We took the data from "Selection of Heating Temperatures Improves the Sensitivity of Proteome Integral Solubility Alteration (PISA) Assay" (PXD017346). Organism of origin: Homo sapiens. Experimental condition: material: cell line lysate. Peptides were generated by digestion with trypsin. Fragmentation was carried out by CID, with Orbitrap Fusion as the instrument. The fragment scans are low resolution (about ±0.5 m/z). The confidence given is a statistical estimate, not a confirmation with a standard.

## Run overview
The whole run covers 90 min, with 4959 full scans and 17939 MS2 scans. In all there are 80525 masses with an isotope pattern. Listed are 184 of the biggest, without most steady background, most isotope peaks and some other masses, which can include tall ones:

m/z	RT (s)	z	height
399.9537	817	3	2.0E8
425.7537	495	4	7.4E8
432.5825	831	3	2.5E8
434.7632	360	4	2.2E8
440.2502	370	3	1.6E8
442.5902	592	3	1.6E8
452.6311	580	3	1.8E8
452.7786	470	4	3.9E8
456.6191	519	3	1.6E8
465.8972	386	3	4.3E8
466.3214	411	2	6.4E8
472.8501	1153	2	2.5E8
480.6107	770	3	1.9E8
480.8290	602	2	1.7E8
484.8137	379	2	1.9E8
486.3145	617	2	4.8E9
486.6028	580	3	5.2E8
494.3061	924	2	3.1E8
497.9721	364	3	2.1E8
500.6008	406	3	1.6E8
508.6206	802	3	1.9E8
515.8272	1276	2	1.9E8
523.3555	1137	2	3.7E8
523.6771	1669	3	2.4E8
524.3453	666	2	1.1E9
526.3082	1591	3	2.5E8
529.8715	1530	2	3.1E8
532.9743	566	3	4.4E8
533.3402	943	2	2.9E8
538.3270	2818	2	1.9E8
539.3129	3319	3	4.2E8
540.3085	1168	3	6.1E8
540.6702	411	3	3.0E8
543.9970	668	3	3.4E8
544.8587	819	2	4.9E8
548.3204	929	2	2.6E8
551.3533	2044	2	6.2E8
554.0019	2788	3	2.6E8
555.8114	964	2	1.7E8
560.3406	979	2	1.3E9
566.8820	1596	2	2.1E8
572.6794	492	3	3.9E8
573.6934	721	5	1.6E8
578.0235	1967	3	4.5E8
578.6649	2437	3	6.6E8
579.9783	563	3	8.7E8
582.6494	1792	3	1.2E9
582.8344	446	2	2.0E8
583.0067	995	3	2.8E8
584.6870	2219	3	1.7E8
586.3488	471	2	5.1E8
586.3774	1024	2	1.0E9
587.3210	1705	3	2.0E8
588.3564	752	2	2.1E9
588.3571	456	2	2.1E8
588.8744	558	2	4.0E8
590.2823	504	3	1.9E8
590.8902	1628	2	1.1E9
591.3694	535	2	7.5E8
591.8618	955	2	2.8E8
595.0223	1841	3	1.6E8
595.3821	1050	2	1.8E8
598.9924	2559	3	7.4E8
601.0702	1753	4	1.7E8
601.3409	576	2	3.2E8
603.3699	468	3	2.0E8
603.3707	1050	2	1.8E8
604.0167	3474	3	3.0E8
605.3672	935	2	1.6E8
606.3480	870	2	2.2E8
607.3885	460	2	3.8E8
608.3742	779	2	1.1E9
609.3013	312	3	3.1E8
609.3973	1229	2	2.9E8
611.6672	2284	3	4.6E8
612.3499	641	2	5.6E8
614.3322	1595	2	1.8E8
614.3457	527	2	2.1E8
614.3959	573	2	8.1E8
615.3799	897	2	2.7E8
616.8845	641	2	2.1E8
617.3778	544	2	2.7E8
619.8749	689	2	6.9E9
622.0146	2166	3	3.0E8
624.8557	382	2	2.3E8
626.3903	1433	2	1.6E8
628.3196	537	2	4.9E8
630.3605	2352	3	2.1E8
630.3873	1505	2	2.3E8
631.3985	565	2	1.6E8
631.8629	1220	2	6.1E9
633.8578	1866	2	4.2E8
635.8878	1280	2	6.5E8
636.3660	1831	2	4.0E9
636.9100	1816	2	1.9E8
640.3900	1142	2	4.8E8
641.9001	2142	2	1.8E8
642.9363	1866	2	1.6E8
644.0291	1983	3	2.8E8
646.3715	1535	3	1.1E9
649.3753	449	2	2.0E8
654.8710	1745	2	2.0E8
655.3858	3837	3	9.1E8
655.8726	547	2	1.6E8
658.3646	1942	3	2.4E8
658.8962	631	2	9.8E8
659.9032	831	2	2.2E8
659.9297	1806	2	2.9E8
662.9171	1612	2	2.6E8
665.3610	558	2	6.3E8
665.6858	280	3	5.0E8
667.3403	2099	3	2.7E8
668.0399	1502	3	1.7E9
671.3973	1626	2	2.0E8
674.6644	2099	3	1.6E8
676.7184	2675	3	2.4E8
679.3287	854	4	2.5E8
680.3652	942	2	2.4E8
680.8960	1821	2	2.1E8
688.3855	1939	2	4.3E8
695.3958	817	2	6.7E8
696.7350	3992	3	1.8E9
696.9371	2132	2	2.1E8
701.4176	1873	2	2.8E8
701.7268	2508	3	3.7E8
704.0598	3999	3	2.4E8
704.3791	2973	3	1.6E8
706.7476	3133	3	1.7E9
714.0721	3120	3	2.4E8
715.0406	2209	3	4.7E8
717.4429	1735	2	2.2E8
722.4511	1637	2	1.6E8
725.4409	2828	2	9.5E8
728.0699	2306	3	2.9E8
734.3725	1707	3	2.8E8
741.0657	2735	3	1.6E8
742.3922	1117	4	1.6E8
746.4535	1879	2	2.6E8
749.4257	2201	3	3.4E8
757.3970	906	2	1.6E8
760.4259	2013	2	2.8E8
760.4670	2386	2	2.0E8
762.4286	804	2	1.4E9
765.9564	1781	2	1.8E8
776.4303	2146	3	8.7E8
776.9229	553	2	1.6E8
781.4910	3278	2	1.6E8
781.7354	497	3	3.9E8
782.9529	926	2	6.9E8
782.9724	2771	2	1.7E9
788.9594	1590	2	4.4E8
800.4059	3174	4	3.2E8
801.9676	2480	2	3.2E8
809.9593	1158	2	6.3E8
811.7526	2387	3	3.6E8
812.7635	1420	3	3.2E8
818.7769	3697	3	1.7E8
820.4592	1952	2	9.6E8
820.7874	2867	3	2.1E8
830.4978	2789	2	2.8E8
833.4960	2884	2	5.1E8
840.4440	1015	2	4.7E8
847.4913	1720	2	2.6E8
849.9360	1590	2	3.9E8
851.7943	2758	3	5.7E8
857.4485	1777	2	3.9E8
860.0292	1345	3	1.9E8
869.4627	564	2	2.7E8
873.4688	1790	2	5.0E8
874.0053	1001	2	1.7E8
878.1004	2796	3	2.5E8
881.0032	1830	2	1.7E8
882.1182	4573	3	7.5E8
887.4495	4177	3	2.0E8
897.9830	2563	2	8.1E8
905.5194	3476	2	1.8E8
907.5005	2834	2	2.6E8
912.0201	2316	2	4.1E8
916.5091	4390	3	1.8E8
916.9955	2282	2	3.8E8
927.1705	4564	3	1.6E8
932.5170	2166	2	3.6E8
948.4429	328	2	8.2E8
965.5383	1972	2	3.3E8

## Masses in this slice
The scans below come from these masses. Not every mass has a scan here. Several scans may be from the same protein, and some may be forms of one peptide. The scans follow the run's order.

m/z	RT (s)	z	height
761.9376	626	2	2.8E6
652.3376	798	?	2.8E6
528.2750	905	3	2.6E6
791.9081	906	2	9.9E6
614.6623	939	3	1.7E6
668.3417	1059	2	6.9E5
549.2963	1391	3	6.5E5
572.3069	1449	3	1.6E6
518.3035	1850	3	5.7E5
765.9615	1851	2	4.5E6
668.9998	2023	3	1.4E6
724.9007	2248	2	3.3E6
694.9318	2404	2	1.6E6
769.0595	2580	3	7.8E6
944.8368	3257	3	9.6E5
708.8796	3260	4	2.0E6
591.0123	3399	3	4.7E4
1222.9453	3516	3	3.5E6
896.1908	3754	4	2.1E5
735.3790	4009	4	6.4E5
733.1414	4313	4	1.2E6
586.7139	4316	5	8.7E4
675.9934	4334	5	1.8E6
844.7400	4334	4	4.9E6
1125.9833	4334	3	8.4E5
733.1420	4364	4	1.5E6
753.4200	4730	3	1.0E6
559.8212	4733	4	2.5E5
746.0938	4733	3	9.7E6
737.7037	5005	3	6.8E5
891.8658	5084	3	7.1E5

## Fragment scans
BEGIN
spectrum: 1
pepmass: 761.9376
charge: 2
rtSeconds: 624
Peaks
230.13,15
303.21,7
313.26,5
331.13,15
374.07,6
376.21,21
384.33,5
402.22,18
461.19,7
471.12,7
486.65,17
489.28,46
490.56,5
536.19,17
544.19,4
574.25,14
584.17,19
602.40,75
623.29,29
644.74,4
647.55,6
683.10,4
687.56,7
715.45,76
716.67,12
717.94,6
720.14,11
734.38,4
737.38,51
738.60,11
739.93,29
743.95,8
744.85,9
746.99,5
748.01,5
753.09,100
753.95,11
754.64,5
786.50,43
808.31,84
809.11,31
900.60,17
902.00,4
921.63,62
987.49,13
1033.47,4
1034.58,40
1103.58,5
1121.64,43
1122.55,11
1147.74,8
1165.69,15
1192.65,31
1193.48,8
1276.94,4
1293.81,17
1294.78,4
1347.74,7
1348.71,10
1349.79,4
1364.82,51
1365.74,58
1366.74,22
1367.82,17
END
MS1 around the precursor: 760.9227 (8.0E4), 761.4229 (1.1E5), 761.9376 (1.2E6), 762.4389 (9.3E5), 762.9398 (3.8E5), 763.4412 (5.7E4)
Assigned peaks:
376.21 → y1 +K(tmt)
536.19 → y2 +C(cam)
623.29 → y3 +S
737.38 → y4 +N
808.31 → y5 +A
921.63 → y6 +I
1034.58 → y7 +L
1121.64 → y8 +S
1192.65 → y9 +A
331.13 → b1 +(tmt)-T
402.22 → b2 +A
489.28 → b3 +S
602.40 → b4 +L
715.45 → b5 +I
786.50 → b6 +A
900.60 → b7 +N
987.49 → b8 +S
1147.74 → b9 +C(cam)
1103.58 → y8-H2O
384.33 → b2-H2O
303.21 → a1
753.09 → precursor-H2O^2+
809.11 → y5 isotope
1122.55 → y8 isotope
1193.48 → y9 isotope
Assignment: (tmt)-TASLIANSC(cam)K(tmt) (confident, 99%)
Protein: All trans-polyprenyl-diphosphate synthase PDSS1 (PDSS1, Q5T2R2)

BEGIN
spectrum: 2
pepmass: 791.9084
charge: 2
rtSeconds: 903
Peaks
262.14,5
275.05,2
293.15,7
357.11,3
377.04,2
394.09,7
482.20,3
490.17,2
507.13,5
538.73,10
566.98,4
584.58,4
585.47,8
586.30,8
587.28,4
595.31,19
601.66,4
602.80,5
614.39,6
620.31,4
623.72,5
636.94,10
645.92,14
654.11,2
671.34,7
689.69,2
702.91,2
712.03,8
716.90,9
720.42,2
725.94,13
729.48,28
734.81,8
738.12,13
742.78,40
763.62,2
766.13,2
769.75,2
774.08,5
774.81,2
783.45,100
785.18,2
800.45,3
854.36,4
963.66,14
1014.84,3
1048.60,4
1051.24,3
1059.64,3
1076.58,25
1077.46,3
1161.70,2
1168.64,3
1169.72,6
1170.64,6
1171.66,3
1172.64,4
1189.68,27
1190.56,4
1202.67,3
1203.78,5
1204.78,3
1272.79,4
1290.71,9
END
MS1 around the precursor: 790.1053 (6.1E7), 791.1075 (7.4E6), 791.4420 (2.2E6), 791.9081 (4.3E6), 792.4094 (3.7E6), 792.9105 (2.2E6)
Assigned peaks:
293.15 → y2 +C(cam)N
394.09 → y3 +T
507.13 → y4 +L
620.31 → y5 +I
854.36 → y7 +AY
614.39 → b3 +(tmt)-RVE
729.48 → b4 +D
800.45 → b5 +A
963.66 → b6 +Y
1076.58 → b7 +I
538.73 → b7^2+
1189.68 → b8 +L
595.31 → b8^2+
1290.71 → b9 +T
645.92 → b9^2+
725.94 → b10^2+ +C(cam)
275.05 → y2-H2O
377.04 → y3-NH3
490.17 → y4-NH3
1059.64 → b7-NH3
1172.64 → b8-NH3
1272.79 → b9-H2O
636.94 → b9-H2O^2+
716.90 → b10-H2O^2+
1048.60 → a7
1161.70 → a8
1077.46 → b7 isotope
1190.56 → b8 isotope
Assignment: (tmt)-RVEDAYILTC(cam)N (confident, 99%)
Protein: T-complex protein 1 subunit zeta (CCT6A, P40227)

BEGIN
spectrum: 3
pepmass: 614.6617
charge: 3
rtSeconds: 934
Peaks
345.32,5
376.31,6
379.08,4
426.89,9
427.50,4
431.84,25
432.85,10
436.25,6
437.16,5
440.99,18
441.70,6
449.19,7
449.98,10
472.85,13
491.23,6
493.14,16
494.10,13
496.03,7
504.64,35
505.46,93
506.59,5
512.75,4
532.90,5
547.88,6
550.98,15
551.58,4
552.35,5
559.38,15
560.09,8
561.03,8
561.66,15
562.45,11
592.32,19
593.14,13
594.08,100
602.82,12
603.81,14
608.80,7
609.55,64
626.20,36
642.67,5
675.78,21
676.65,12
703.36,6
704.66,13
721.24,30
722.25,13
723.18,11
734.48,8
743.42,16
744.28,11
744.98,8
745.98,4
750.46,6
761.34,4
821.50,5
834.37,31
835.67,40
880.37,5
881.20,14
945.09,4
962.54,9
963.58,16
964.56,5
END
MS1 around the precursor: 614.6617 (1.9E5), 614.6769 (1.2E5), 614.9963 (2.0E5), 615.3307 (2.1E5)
Assigned peaks:
379.08 → y3 +GFR
436.25 → y4 +G
493.14 → y5 +G
592.32 → y6 +V
721.24 → y7 +E
962.54 → y9 +QL
594.08 → y11^2+ +SH
345.32 → b1 +(tmt)-D
559.38 → b3 +LT
743.42 → b5 +PS
880.37 → b6 +H
440.99 → b6^2+
504.64 → b7^2+ +Q
561.66 → b8^2+ +L
626.20 → b9^2+ +E
675.78 → b10^2+ +V
834.37 → y8 or b14^2+
722.25 → y7 isotope
Assignment: (tmt)-DLTPSHQLEVGGGFR (confident, 99%)
Protein: Inactive histone-lysine N-methyltransferase 2E (KMT2E, Q8IZD2)

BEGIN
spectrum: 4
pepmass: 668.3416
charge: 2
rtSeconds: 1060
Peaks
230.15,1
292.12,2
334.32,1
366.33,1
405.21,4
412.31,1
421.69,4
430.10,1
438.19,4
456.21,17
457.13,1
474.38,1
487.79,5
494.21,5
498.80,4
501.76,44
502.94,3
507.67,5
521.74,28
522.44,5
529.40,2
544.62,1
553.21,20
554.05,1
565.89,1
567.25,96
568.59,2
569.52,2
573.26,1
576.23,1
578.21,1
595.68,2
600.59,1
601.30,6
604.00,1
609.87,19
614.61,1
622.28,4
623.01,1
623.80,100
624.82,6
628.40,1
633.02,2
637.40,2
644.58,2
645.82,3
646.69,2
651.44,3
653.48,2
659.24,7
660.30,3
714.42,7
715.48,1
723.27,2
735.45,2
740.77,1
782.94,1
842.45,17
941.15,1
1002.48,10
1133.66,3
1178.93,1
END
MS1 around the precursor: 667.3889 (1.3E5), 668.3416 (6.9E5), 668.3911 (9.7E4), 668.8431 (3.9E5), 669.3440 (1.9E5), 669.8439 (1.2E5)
Assigned peaks:
494.21 → y4
622.28 → y5 +Q
735.45 → y6 +L
438.19 → b2 +(tmt)-HA
601.30 → b3 +Y
714.42 → b4 +L
842.45 → b5 +Q
421.69 → b5^2+
1002.48 → b6 +C(cam)
501.76 → b6^2+
1133.66 → b7 +M
567.25 → b7^2+
623.80 → b8^2+ +L
659.24 → precursor-H2O^2+
715.48 → b4 isotope
Assignment: (tmt)-HAYLQC(cam)MLA (confident, 99%)
Protein: Stalled ribosome sensor GCN1 (GCN1, Q92616)

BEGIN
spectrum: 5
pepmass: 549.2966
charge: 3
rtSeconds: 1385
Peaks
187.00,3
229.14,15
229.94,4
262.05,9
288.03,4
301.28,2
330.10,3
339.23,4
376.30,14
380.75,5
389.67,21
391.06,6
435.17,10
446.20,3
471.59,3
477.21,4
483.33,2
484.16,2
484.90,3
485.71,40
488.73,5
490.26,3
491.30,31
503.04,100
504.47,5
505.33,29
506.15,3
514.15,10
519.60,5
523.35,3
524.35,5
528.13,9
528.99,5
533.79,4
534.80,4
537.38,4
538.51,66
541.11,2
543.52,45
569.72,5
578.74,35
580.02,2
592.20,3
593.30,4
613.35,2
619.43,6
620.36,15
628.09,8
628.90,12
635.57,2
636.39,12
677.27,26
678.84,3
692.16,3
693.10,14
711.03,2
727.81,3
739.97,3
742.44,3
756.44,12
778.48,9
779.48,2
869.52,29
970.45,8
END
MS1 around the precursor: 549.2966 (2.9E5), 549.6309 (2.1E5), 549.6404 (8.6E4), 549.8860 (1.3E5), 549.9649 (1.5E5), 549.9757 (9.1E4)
Assigned peaks: no ion series assigned
Assignment: unidentified

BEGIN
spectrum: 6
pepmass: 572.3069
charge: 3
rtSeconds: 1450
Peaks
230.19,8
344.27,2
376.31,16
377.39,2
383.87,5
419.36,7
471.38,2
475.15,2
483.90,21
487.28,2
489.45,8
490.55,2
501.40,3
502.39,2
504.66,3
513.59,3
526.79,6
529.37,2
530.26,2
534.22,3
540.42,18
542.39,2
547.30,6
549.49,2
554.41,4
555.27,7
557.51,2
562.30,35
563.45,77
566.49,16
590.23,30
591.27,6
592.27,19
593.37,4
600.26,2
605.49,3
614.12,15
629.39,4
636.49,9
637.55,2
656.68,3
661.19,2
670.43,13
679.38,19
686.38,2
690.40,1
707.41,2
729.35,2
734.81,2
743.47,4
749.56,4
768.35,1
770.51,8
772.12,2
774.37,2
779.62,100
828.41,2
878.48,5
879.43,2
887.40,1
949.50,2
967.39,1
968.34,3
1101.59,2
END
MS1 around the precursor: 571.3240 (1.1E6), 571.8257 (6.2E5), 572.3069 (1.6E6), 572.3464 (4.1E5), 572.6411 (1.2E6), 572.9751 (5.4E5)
Assigned peaks:
376.31 → y1 +K(tmt)
592.27 → y3 +SE
563.45 → y8^2+
590.23 → b3 +(tmt)-NMD
661.19 → b4 +A
670.43 → b10^2+
562.30 → a3 or b8^2+
566.49 → precursor-H2O^3+
377.39 → y1 isotope
591.27 → b3 isotope
593.37 → y3 isotope
Assignment: (tmt)-NMDAIIVDSEK(tmt), carrying a sodium ion in place of a proton (+21.982 Da) at an undetermined site (probable, 90%)
Protein: Structural maintenance of chromosomes protein 1A (SMC1A, Q14683)

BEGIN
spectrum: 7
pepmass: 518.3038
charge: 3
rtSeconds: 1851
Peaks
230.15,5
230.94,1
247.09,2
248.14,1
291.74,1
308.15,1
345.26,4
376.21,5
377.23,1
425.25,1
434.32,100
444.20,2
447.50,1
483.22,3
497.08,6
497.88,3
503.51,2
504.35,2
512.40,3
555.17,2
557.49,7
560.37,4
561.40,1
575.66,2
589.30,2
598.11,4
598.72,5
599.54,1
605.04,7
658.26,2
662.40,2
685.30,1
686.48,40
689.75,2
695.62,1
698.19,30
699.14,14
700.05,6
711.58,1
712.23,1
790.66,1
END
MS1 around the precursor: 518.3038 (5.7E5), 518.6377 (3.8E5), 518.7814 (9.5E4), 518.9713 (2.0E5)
Assigned peaks:
560.37 → y3 +LAK(tmt)
434.32 → y6^2+ +VGE(na)
605.04 → y9^2+ +VLE
345.26 → b1 +(tmt)-D
444.20 → b2 +V
557.49 → b3 +L
686.48 → b4 +E
561.40 → y3 isotope
Assignment: (tmt)-DVLEVGELAK(tmt), carrying a sodium ion in place of a proton (+21.982 Da) at an undetermined site (probable, 90%)
Protein: N-alpha-acetyltransferase 50 (NAA50, Q9GZZ1)

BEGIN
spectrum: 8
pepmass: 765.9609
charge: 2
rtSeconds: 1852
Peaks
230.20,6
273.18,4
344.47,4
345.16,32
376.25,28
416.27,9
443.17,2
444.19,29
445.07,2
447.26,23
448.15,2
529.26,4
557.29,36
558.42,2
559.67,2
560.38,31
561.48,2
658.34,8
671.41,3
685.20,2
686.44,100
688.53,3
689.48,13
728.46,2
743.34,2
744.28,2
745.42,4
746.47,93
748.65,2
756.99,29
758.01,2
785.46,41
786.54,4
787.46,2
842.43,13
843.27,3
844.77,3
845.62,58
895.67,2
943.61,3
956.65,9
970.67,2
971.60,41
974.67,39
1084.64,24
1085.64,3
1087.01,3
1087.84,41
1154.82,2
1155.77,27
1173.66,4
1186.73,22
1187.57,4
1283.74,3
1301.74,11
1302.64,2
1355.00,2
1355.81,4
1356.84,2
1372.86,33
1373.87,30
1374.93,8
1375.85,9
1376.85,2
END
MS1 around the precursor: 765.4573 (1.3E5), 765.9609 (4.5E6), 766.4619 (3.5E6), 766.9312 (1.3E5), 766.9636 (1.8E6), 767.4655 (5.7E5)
Compared with scan 7, this peptide measures about 21.98 Da lighter. Recurring here: scan 7's b1, b2, b3, b4 and y3.
Assigned peaks:
376.25 → y1 +K(tmt)
447.26 → y2 +A
560.38 → y3 +L
689.48 → y4 +E
746.47 → y5 +G
845.62 → y6 +V
974.67 → y7 +E
1087.84 → y8 +L
1186.73 → y9 +V
345.16 → b1 +(tmt)-D
444.19 → b2 +V
557.29 → b3 +L
686.44 → b4 +E
785.46 → b5 +V
842.43 → b6 +G
971.60 → b7 +E
1084.64 → b8 +L
1155.77 → b9 +A
671.41 → y4-H2O
728.46 → y5-H2O
956.65 → y7-H2O
416.27 → a2
529.26 → a3
658.34 → a4
943.61 → a7
756.99 → precursor-H2O^2+
445.07 → b2 isotope
448.15 → y2 isotope
558.42 → b3 isotope
561.48 → y3 isotope
786.54 → b5 isotope
843.27 → b6 isotope
1085.64 → b8 isotope
1187.57 → y9 isotope
Assignment: (tmt)-DVLEVGELAK(tmt) (confident, 99%)
Protein: N-alpha-acetyltransferase 50 (NAA50, Q9GZZ1)

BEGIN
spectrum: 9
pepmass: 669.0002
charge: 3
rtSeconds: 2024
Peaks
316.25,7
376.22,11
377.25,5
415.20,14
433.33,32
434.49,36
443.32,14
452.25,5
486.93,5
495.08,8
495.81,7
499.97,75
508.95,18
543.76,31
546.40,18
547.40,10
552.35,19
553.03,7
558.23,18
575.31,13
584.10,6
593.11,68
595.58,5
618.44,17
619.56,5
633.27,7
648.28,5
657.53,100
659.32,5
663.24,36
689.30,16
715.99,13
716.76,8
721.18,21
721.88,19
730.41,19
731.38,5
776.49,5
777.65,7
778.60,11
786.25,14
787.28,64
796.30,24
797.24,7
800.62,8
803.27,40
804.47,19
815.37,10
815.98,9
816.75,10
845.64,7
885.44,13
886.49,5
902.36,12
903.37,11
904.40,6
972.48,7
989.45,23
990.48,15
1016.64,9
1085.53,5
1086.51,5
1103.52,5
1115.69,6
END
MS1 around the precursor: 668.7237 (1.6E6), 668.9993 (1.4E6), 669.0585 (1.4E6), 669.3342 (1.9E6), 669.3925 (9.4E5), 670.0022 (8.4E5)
Assigned peaks:
316.25 → y2 +C(cam)H
415.20 → y3 +V
575.31 → y4 +C(cam)
689.30 → y5 +N
803.27 → y6 +N
902.36 → y7 +V
989.45 → y8 +S
595.58 → y10^2+ +SI
618.44 → b4
1016.64 → b8
508.95 → b8^2+
715.99 → b12^2+
796.30 → b13^2+ +C(cam)
845.64 → b14^2+ +V
499.97 → b8-H2O^2+
593.11 → b10-H2O^2+
787.28 → b13-H2O^2+
443.32 → a3
885.44 → y7-NH3 or b7-H2O
663.24 → precursor-H2O^3+
619.56 → b4 isotope
990.48 → y8 isotope
Assignment: (tmt)-GIAFPTSISVNNC(cam)VC(cam)H (confident, 99%)
Protein: Proliferation-associated protein 2G4 (PA2G4, Q9UQ80)

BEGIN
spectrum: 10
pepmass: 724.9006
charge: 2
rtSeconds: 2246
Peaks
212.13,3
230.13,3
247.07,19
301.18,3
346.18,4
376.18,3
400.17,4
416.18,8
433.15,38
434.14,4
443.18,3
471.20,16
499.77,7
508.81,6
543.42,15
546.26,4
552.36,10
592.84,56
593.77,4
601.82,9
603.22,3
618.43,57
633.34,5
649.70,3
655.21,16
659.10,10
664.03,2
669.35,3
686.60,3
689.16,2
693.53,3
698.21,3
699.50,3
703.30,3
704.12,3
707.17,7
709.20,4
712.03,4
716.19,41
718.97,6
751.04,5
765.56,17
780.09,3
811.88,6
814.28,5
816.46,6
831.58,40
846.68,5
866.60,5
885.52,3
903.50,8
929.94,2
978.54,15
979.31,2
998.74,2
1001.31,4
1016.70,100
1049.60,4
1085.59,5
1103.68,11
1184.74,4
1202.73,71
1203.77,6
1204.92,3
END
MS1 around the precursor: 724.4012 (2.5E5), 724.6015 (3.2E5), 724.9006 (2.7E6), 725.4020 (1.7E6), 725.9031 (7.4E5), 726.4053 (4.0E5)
Against scan 9, the neutral mass is about 556.19 Da lighter. The peaks in common include that scan's b4 and b8. Shifted by that mass: scan 9's y6 to 247.07 (y2 here), y7 to 346.18 (y3 here), y8 to 433.15 (y4 here).
Assigned peaks:
247.07 → y2 +NN
346.18 → y3 +V
433.15 → y4 +S
546.26 → y5 +I
633.34 → y6 +S
831.58 → y8 +PT
978.54 → y9 +F
1049.60 → y10 +A
400.17 → b2 +(tmt)-GI
471.20 → b3 +A
618.43 → b4 +F
816.46 → b6 +PT
903.50 → b7 +S
1016.70 → b8 +I
1103.68 → b9 +S
1202.73 → b10 +V
230.13 → y2-NH3
416.18 → y4-NH3
885.52 → b7-H2O
998.74 → b8-H2O
1085.59 → b9-H2O
1184.74 → b10-H2O
716.19 → precursor-H2O^2+
434.14 → y4 isotope
1203.77 → b10 isotope
Assignment: (tmt)-GIAFPTSISVNN (confident, 99%)
Protein: Proliferation-associated protein 2G4 (PA2G4, Q9UQ80)

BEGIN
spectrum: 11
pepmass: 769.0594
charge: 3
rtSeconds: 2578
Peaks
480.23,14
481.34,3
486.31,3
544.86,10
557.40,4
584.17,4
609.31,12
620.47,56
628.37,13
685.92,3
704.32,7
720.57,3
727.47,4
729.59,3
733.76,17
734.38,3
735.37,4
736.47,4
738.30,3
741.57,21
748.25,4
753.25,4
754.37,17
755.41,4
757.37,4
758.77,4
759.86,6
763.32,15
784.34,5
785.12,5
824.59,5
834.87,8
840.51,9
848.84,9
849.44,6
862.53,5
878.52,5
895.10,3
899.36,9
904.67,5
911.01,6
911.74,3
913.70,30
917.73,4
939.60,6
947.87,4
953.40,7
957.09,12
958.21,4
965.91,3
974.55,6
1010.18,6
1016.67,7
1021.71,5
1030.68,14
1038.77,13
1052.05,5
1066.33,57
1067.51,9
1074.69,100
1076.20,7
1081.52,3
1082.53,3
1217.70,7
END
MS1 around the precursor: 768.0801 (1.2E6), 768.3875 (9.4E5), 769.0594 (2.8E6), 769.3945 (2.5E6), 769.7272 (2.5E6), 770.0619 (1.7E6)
Assigned peaks:
480.23 → y4
609.31 → y5 +E
738.30 → y6 +E
953.40 → y8 +TN
733.76 → y12^2+
974.55 → y17^2+
1010.18 → y18^2+ +A
486.31 → b3 +(tmt)-GAQ
557.40 → b4 +A
628.37 → b5 +A
741.57 → b6 +I
840.51 → b7 +V
939.60 → b8 +V
620.47 → b10^2+ +YD(na)
727.47 → b12^2+ +IT
848.84 → b14^2+ +NE
913.70 → b15^2+ +E
957.09 → b16^2+ +S
1030.68 → b17^2+ +F
1066.33 → b18^2+ +A
1074.69 → a9
763.32 → precursor-H2O^3+
481.34 → y4 isotope
Assignment: (tmt)-GAQAAIVVYDITNEESFAR with a sodium ion in place of a proton (+21.982 Da) (unlocalised) (probable, 90%)
Protein: Ras-related protein Rab-5A (RAB5A, P20339)

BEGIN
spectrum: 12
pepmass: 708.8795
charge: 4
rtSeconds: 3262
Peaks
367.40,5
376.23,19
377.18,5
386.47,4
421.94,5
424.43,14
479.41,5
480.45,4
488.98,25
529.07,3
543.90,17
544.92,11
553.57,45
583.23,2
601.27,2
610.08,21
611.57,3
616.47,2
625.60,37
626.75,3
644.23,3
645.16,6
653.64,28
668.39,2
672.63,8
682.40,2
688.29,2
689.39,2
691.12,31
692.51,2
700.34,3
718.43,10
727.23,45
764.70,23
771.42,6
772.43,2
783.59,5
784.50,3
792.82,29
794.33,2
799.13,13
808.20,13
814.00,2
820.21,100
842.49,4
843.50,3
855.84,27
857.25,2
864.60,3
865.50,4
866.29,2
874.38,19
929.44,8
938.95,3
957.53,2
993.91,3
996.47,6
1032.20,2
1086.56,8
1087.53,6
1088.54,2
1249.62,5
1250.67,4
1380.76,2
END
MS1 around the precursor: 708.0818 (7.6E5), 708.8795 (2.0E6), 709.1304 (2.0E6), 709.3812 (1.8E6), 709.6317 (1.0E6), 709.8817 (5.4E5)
Assigned peaks:
376.23 → y1 +K(tmt)
367.40 → y2^2+ +K(tmt)
424.43 → y3^2+ +N
488.98 → y4^2+ +E
553.57 → y5^2+ +E
610.08 → y6^2+ +L
653.64 → y7^2+ +S
727.23 → y8^2+ +F
792.82 → y9^2+ +M
874.38 → y10^2+ +Y
771.42 → b5
842.49 → b6 +A
957.53 → b7 +D
1086.56 → b8 +E
543.90 → b8^2+
1249.62 → b9 +Y
625.60 → b9^2+
1380.76 → b10 +M
691.12 → b10^2+
764.70 → b11^2+ +F
808.20 → b12^2+ +S
864.60 → b13^2+ +L
799.13 → b12-H2O^2+
855.84 → b13-H2O^2+ or b13-NH3^2+
377.18 → y1 isotope
772.43 → b5 isotope
843.50 → b6 isotope
1087.53 → b8 isotope
1250.67 → b9 isotope
Assignment: (tmt)-ELAEVADEYMFSLEENK(tmt)K(tmt) (confident, 99%)
Protein: Lysine-specific demethylase 4A (KDM4A, O75164)

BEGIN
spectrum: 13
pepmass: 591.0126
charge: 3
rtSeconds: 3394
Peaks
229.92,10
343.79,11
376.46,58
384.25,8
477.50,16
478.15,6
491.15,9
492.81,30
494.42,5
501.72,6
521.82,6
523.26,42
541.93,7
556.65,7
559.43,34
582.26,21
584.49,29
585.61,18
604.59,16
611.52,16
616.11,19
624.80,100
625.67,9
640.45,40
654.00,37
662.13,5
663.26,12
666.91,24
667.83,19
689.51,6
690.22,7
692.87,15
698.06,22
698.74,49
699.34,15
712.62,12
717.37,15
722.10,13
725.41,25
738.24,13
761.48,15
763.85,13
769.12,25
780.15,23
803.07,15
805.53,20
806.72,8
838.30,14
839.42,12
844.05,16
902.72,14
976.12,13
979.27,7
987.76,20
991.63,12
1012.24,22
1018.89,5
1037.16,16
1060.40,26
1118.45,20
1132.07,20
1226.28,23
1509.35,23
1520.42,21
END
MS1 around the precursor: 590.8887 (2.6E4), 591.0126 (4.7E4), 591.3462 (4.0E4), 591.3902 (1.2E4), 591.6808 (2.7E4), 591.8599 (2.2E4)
Assigned peaks:
376.46 → y1 +K(tmt)
523.26 → y2 +F
654.00 → y3 +M
769.12 → y4 +D
722.10 → y10^2+
640.45 → b4
501.72 → b7^2+ +QSF
559.43 → b8^2+ +D
624.80 → b9^2+ +M
698.74 → b10^2+ +F
492.81 → b7-H2O^2+
689.51 → b10-H2O^2+
616.11 → y8^2+ or b9-H2O^2+
Assignment: (tmt)-VLVVQSFDMFK(tmt) (confident, 99%)
Protein: AT-rich interactive domain-containing protein 5B (ARID5B, Q14865)

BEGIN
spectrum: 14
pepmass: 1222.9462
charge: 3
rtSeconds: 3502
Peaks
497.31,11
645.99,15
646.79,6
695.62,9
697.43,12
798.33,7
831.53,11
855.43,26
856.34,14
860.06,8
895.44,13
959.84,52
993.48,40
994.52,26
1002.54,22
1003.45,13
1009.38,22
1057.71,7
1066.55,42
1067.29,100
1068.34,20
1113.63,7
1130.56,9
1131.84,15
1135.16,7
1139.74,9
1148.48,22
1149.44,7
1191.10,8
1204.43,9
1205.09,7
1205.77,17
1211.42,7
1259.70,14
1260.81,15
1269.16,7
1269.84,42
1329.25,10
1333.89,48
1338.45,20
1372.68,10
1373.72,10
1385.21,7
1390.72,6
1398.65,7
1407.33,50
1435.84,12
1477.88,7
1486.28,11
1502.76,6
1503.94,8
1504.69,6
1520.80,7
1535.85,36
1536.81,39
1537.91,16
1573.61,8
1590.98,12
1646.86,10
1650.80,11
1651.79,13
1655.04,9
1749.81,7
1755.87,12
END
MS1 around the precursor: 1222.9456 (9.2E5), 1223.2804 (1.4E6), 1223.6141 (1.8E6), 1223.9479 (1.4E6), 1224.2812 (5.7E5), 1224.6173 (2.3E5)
Assigned peaks:
697.43 → y4
798.33 → y5 +T
855.43 → y6 +G
1002.54 → y7 +F
1130.56 → y8 +Q
1259.70 → y9 +E
1372.68 → y10 +L
1535.85 → y11 +Y
1650.80 → y12 +D
1749.81 → y13 +V
1139.74 → y19^2+
1655.04 → y28^2+
993.48 → b6
497.31 → b6^2+
645.99 → b9^2+ +PAE
695.62 → b10^2+ +V
1502.76 → b11 +L
895.44 → b15^2+
959.84 → b16^2+ +E
1009.38 → b17^2+ +V
1066.55 → b18^2+ +D
1148.48 → b19^2+ +Y
1204.43 → b20^2+ +L
1269.16 → b21^2+ +E
1113.63 → y8-NH3
1057.71 → b18-H2O^2+
856.34 → y6 isotope
994.52 → b6 isotope
1003.45 → y7 isotope
1373.72 → y10 isotope
1536.81 → y11 isotope
1651.79 → y12 isotope
Assignment: (tmt)-EESFRDPAEVLGTGAEVDYLEQFGTSSFK(tmt) (confident, 99%)
Protein: Transforming acidic coiled-coil-containing protein 3 (TACC3, Q9Y6A5)

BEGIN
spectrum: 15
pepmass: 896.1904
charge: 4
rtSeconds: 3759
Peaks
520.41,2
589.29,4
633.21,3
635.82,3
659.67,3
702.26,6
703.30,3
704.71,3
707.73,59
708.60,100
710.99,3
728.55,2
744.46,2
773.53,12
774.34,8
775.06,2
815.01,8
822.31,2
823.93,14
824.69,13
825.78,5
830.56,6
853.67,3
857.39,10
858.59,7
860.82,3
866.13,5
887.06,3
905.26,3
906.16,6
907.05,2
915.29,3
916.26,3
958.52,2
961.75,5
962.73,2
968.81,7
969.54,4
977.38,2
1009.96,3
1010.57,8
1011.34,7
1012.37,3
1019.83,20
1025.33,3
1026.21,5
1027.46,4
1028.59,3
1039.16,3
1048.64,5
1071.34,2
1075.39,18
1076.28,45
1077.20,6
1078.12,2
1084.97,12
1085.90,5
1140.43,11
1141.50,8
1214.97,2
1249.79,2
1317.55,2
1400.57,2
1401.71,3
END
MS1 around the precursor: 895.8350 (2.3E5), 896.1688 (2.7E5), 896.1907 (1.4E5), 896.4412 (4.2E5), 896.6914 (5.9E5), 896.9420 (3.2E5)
Assigned peaks:
707.73 → y11^2+
773.53 → y12^2+ +M
823.93 → y13^2+ +T
1019.83 → y16^2+ +DIY
589.29 → b3 +(tmt)-DPF
702.26 → b4 +L
1140.43 → b7 +C(cam)YD
1400.57 → b9 +PY
1084.97 → b16^2+
1075.39 → b16-H2O^2+
815.01 → y20^3+ or y13-H2O^2+
703.30 → b4 isotope
1141.50 → b7 isotope
Assignment: (tmt)-DPFLC(cam)YDPYSGDIYTMPSPLTSFAHTK(tmt) (confident, 99%)
Protein: Kelch repeat and BTB domain-containing protein 7 (KBTBD7, Q8WVZ9)

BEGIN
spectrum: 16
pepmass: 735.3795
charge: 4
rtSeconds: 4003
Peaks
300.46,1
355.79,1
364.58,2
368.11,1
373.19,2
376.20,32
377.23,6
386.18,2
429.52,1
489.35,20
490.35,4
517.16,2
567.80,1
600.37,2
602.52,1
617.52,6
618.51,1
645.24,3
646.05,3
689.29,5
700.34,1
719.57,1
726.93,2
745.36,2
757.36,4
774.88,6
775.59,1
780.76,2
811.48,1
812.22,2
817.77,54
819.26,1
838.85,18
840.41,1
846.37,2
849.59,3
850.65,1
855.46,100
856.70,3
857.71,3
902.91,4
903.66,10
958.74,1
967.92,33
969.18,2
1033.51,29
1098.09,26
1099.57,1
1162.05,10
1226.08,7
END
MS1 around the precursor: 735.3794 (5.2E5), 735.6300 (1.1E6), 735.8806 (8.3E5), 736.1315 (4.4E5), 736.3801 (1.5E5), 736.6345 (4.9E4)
Assigned peaks:
376.20 → y1 +K(tmt)
489.35 → y2 +I
617.52 → y3 +Q
757.36 → b11^2+
967.92 → b14^2+ +YEE
838.85 → y11^2+ or b12^2+
377.23 → y1 isotope
490.35 → y2 isotope
618.51 → y3 isotope
Assignment: (tmt)-IAAYDEEIQHLYEEMEQQIK(tmt) (confident, 99%)
Protein: EF-hand calcium-binding domain-containing protein 4B (CRACR2A, Q9BSW2)

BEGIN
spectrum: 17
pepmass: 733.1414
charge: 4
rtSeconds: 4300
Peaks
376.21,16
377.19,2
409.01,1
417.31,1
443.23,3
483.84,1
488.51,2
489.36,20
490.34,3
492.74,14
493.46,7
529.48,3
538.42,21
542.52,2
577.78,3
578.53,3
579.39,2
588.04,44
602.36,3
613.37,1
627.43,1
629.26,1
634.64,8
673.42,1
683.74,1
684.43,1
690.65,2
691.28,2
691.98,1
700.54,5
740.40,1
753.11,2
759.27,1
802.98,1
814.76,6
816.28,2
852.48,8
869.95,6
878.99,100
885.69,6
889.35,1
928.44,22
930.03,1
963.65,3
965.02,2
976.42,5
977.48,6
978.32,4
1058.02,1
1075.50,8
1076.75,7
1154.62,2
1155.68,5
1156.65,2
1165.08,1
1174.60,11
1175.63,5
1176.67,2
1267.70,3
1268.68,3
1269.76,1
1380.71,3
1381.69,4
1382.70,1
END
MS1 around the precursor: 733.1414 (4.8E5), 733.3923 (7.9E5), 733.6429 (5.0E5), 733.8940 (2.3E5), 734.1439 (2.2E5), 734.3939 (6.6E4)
Assigned peaks:
376.21 → y1 +K(tmt)
489.36 → y2 +I
602.36 → y3 +L
588.04 → y9^2+
977.48 → y18^2+
976.42 → b7
1075.50 → b8 +V
1174.60 → b9 +V
700.54 → b12^2+ +PGA
963.65 → b18^2+
1381.69 → b12-H2O
691.28 → b12-H2O^2+
1155.68 → b22-H2O^2+
538.42 → y8^2+ or b8^2+
928.44 → b17^2+ or y17^2+
377.19 → y1 isotope
490.34 → y2 isotope
1175.63 → b9 isotope
1382.70 → b12-H2O isotope
Assignment: (tmt)-N(deam)AIDDGC(cam)VVPGAGAVEVAMAEALIK(tmt) (probable, 90%)
Protein: T-complex protein 1 subunit zeta (CCT6A, P40227)

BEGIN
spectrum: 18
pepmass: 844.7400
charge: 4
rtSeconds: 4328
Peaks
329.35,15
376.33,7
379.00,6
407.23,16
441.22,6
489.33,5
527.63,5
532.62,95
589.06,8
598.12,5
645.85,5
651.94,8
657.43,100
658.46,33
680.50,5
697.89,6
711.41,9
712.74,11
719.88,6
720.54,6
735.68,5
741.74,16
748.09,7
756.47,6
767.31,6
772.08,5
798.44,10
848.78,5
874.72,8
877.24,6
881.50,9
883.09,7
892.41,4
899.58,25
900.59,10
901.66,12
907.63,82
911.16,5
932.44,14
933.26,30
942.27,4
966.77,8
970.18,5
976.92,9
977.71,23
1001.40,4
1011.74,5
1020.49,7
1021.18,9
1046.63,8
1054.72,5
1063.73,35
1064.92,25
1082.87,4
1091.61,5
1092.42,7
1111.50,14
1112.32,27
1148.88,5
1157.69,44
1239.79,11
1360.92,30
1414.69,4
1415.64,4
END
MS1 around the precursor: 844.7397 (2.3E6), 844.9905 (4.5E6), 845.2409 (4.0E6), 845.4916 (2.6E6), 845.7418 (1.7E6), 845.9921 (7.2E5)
Assigned peaks:
376.33 → y1 +K(tmt)
489.33 → y2 +I
657.43 → y4 +PA
329.35 → y4^2+
756.47 → y5 +V
966.77 → y7 +PL
1063.73 → y8 +P
532.62 → y8^2+
589.06 → y9^2+ +L
712.74 → y11^2+ +SC(cam)
748.09 → y12^2+ +A
711.41 → b5
798.44 → b6 +S
899.58 → b7 +T
976.92 → b17^2+
1020.49 → b18^2+ +S
1046.63 → y8-NH3
881.50 → b7-H2O
883.09 → b15-H2O^2+
932.44 → b16-H2O^2+
1011.74 → b18-H2O^2+
1091.61 → b19-H2O^2+
658.46 → y4 isotope
900.59 → b7 isotope
1064.92 → y8 isotope
Assignment: (tmt)-LIAALSTPSQQVQESVASC(cam)LPPLVPAIK(tmt) (confident, 99%)
Protein: Stalled ribosome sensor GCN1 (GCN1, Q92616)

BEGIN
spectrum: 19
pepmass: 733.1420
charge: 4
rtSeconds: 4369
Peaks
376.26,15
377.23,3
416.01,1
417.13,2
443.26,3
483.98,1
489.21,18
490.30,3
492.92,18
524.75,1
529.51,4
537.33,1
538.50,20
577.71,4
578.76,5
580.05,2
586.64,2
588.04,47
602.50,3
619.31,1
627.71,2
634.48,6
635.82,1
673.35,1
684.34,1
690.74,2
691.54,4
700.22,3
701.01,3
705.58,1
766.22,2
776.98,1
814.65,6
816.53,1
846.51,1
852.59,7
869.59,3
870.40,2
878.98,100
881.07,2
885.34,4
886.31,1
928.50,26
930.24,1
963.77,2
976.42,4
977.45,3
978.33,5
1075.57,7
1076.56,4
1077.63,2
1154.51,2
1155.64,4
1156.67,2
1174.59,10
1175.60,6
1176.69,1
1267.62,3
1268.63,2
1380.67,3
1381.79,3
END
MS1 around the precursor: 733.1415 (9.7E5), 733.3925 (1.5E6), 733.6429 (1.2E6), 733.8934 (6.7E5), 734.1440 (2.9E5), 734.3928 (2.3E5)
The same precursor as scan 17. Recurring here: scan 17's b7, y1, y2 and y3.
Assigned peaks:
376.26 → y1 +K(tmt)
489.21 → y2 +I
602.50 → y3 +L
976.42 → b7
691.54 → b12-H2O^2+
1155.64 → b22-H2O^2+
538.50 → y8^2+ or b8^2+
588.04 → y9^2+ or b9^2+
1174.59 → b9 or y9
377.23 → y1 isotope
490.30 → y2 isotope
977.45 → b7 isotope
Assignment: (tmt)-N(deam)AIDDGC(cam)VVPGAGAVEVAMAEALIK(tmt) (probable, 90%)
Protein: T-complex protein 1 subunit zeta (CCT6A, P40227)

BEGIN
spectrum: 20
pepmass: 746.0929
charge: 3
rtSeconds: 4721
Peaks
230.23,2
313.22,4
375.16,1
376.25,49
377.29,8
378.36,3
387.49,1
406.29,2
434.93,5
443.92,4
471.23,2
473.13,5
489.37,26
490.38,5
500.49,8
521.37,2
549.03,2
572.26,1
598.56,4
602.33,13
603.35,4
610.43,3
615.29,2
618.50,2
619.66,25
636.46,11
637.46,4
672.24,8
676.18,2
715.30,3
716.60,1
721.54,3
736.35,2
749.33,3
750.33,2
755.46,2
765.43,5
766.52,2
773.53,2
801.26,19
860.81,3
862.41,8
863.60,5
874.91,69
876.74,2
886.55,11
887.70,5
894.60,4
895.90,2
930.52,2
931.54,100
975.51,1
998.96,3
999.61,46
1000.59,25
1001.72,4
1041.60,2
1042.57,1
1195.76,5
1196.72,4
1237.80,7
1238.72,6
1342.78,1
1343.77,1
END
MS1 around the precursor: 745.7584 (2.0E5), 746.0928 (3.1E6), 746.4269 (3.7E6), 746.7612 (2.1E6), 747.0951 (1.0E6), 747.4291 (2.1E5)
Assigned peaks:
376.25 → y1 +K(tmt)
489.37 → y2 +L
636.46 → y3 +F
765.43 → y4 +E
894.60 → y5 +E
1041.60 → y6 +F
1237.80 → y8 +PV
619.66 → y8^2+
473.13 → b2 +(tmt)-EN
886.55 → b6
999.61 → b7 +L
500.49 → b7^2+
1195.76 → b9 +PV
598.56 → b9^2+
1342.78 → b10 +F
672.24 → b10^2+
801.26 → b12^2+ +EE
874.91 → b13^2+ +F
618.50 → y3-H2O
610.43 → y8-H2O^2+
377.29 → y1 isotope
490.38 → y2 isotope
637.46 → y3 isotope
766.52 → y4 isotope
887.70 → b6 isotope
1000.59 → b7 isotope
1042.57 → y6 isotope
1196.72 → b9 isotope
1238.72 → y8 isotope
1343.77 → b10 isotope
Assignment: (tmt)-ENVNSLLPVFEEFLK(tmt) (confident, 99%)
Protein: Stalled ribosome sensor GCN1 (GCN1, Q92616)

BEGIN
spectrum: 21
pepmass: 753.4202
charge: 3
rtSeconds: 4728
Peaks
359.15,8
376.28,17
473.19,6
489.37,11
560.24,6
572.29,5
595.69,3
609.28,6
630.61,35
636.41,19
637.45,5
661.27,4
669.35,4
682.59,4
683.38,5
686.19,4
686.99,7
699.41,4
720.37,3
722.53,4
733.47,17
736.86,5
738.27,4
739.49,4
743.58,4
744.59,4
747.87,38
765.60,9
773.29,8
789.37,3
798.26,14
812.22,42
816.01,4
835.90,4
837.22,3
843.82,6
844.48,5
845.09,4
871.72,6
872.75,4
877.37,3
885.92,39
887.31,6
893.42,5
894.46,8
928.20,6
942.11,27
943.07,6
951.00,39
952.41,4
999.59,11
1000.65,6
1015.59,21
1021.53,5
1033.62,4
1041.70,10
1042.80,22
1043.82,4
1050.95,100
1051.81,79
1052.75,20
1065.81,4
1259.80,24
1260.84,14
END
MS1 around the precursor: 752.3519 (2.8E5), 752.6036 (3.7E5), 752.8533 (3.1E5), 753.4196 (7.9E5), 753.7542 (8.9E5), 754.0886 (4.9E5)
Assigned peaks: no ion series assigned
Assignment: unidentified

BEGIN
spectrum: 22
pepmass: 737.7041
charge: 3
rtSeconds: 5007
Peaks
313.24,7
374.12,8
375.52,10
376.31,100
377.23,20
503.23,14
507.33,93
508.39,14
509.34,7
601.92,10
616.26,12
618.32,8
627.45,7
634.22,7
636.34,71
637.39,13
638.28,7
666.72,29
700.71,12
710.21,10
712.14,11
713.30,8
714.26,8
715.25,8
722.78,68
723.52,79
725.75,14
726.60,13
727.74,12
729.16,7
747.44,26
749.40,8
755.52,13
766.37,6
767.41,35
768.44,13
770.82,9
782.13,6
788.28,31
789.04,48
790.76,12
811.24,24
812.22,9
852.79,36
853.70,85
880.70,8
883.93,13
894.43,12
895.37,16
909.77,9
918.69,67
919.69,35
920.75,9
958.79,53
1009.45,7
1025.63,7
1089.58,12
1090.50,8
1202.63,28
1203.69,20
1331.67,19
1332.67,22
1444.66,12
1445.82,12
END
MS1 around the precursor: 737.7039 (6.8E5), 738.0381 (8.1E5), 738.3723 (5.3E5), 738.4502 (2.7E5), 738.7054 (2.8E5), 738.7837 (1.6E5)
Assigned peaks:
376.31 → y1 +K(tmt)
507.33 → y2 +M
636.34 → y3 +E
767.41 → y4 +M
1009.45 → y6 +EI
627.45 → y8^2+ +MI
700.71 → y9^2+ +F
1089.58 → b9
1202.63 → b10 +I
601.92 → b10^2+
1331.67 → b11 +E
666.72 → b11^2+
1444.66 → b12 +I
722.78 → b12^2+
788.28 → b13^2+ +M
852.79 → b14^2+ +E
918.69 → b15^2+ +M
749.40 → y4-H2O
377.23 → y1 isotope
508.39 → y2 isotope
637.39 → y3 isotope
768.44 → y4 isotope
1090.50 → b9 isotope
1203.69 → b10 isotope
1445.82 → b12 isotope
Assignment: QDEPIDLFMIEIMEMK(tmt) (confident, 99%)
Protein: T-complex protein 1 subunit zeta (CCT6A, P40227)

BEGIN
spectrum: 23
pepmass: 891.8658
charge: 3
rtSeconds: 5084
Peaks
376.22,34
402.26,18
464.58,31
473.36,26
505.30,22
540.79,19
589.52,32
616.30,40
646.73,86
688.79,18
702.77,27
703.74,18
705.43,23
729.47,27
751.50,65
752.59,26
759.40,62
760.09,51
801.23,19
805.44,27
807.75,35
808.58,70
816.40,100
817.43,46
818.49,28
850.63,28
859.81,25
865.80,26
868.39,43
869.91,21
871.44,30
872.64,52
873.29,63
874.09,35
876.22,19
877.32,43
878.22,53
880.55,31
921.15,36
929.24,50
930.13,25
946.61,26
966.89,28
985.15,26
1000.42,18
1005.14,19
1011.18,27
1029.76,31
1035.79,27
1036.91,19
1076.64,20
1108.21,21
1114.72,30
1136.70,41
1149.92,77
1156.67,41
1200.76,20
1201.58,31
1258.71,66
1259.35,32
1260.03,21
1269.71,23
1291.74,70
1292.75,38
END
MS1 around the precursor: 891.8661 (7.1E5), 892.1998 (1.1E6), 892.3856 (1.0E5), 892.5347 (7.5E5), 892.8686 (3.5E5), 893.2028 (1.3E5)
Assigned peaks: no ion series assigned
Assignment: unknown

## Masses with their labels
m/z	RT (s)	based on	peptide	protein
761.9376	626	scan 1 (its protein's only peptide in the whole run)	(tmt)-TASLIANSC(cam)K(tmt)	PDSS1 (rests on one peptide)
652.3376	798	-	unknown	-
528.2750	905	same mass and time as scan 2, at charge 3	(tmt)-RVEDAYILTC(cam)N	CCT6A
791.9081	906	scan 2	(tmt)-RVEDAYILTC(cam)N	CCT6A
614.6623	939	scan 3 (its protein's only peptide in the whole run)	(tmt)-DLTPSHQLEVGGGFR	KMT2E (rests on one peptide)
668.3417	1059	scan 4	(tmt)-HAYLQC(cam)MLA	GCN1
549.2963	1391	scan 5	unknown	-
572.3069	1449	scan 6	(tmt)-NMDAIIVDSEK(tmt) and a sodium ion in place of a proton (+21.982 Da), position not fixed by the fragments	SMC1A
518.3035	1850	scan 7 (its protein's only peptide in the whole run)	(tmt)-DVLEVGELAK(tmt) with a sodium ion in place of a proton (+21.982 Da); the site is not settled	NAA50 (rests on one peptide)
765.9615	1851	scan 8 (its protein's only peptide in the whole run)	(tmt)-DVLEVGELAK(tmt)	NAA50 (rests on one peptide)
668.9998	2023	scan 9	(tmt)-GIAFPTSISVNNC(cam)VC(cam)H	PA2G4
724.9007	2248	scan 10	(tmt)-GIAFPTSISVNN	PA2G4
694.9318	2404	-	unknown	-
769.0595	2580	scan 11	(tmt)-GAQAAIVVYDITNEESFAR with a sodium ion in place of a proton (+21.982 Da); the site is not settled	RAB5A
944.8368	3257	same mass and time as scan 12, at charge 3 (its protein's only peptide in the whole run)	(tmt)-ELAEVADEYMFSLEENK(tmt)K(tmt)	KDM4A (rests on one peptide)
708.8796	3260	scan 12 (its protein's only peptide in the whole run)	(tmt)-ELAEVADEYMFSLEENK(tmt)K(tmt)	KDM4A (rests on one peptide)
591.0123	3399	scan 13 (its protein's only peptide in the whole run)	(tmt)-VLVVQSFDMFK(tmt)	ARID5B (rests on one peptide)
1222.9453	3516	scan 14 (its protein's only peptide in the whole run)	(tmt)-EESFRDPAEVLGTGAEVDYLEQFGTSSFK(tmt)	TACC3 (rests on one peptide)
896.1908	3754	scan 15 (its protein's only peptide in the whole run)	(tmt)-DPFLC(cam)YDPYSGDIYTMPSPLTSFAHTK(tmt)	KBTBD7 (rests on one peptide)
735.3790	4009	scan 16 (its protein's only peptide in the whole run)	(tmt)-IAAYDEEIQHLYEEMEQQIK(tmt)	CRACR2A (rests on one peptide)
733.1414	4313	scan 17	(tmt)-N(deam)AIDDGC(cam)VVPGAGAVEVAMAEALIK(tmt)	CCT6A
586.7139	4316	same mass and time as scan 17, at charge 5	(tmt)-N(deam)AIDDGC(cam)VVPGAGAVEVAMAEALIK(tmt)	CCT6A
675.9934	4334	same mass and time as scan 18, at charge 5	(tmt)-LIAALSTPSQQVQESVASC(cam)LPPLVPAIK(tmt)	GCN1
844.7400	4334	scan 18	(tmt)-LIAALSTPSQQVQESVASC(cam)LPPLVPAIK(tmt)	GCN1
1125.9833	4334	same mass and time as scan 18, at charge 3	(tmt)-LIAALSTPSQQVQESVASC(cam)LPPLVPAIK(tmt)	GCN1
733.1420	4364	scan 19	(tmt)-N(deam)AIDDGC(cam)VVPGAGAVEVAMAEALIK(tmt)	CCT6A
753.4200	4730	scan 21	unknown	-
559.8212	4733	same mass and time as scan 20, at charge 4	(tmt)-ENVNSLLPVFEEFLK(tmt)	GCN1
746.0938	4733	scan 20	(tmt)-ENVNSLLPVFEEFLK(tmt)	GCN1
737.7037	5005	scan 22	QDEPIDLFMIEIMEMK(tmt)	CCT6A
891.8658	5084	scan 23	unknown	-

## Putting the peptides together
- Scans 2, 17, 19 and 22: 3 peptides of T-complex protein 1 subunit zeta (CCT6A, P40227). These scans cover residues 182-197, 224-234 and 400-424 of its 531 residues.
- Scans 4, 18 and 20: 3 peptides of Stalled ribosome sensor GCN1 (GCN1, Q92616). These scans cover residues 444-452, 1290-1304 and 1344-1371 of its 2671 residues.
- Scans 9 and 10: 2 peptides of Proliferation-associated protein 2G4 (PA2G4, Q9UQ80). These scans cover residues 73-88 of its 394 residues.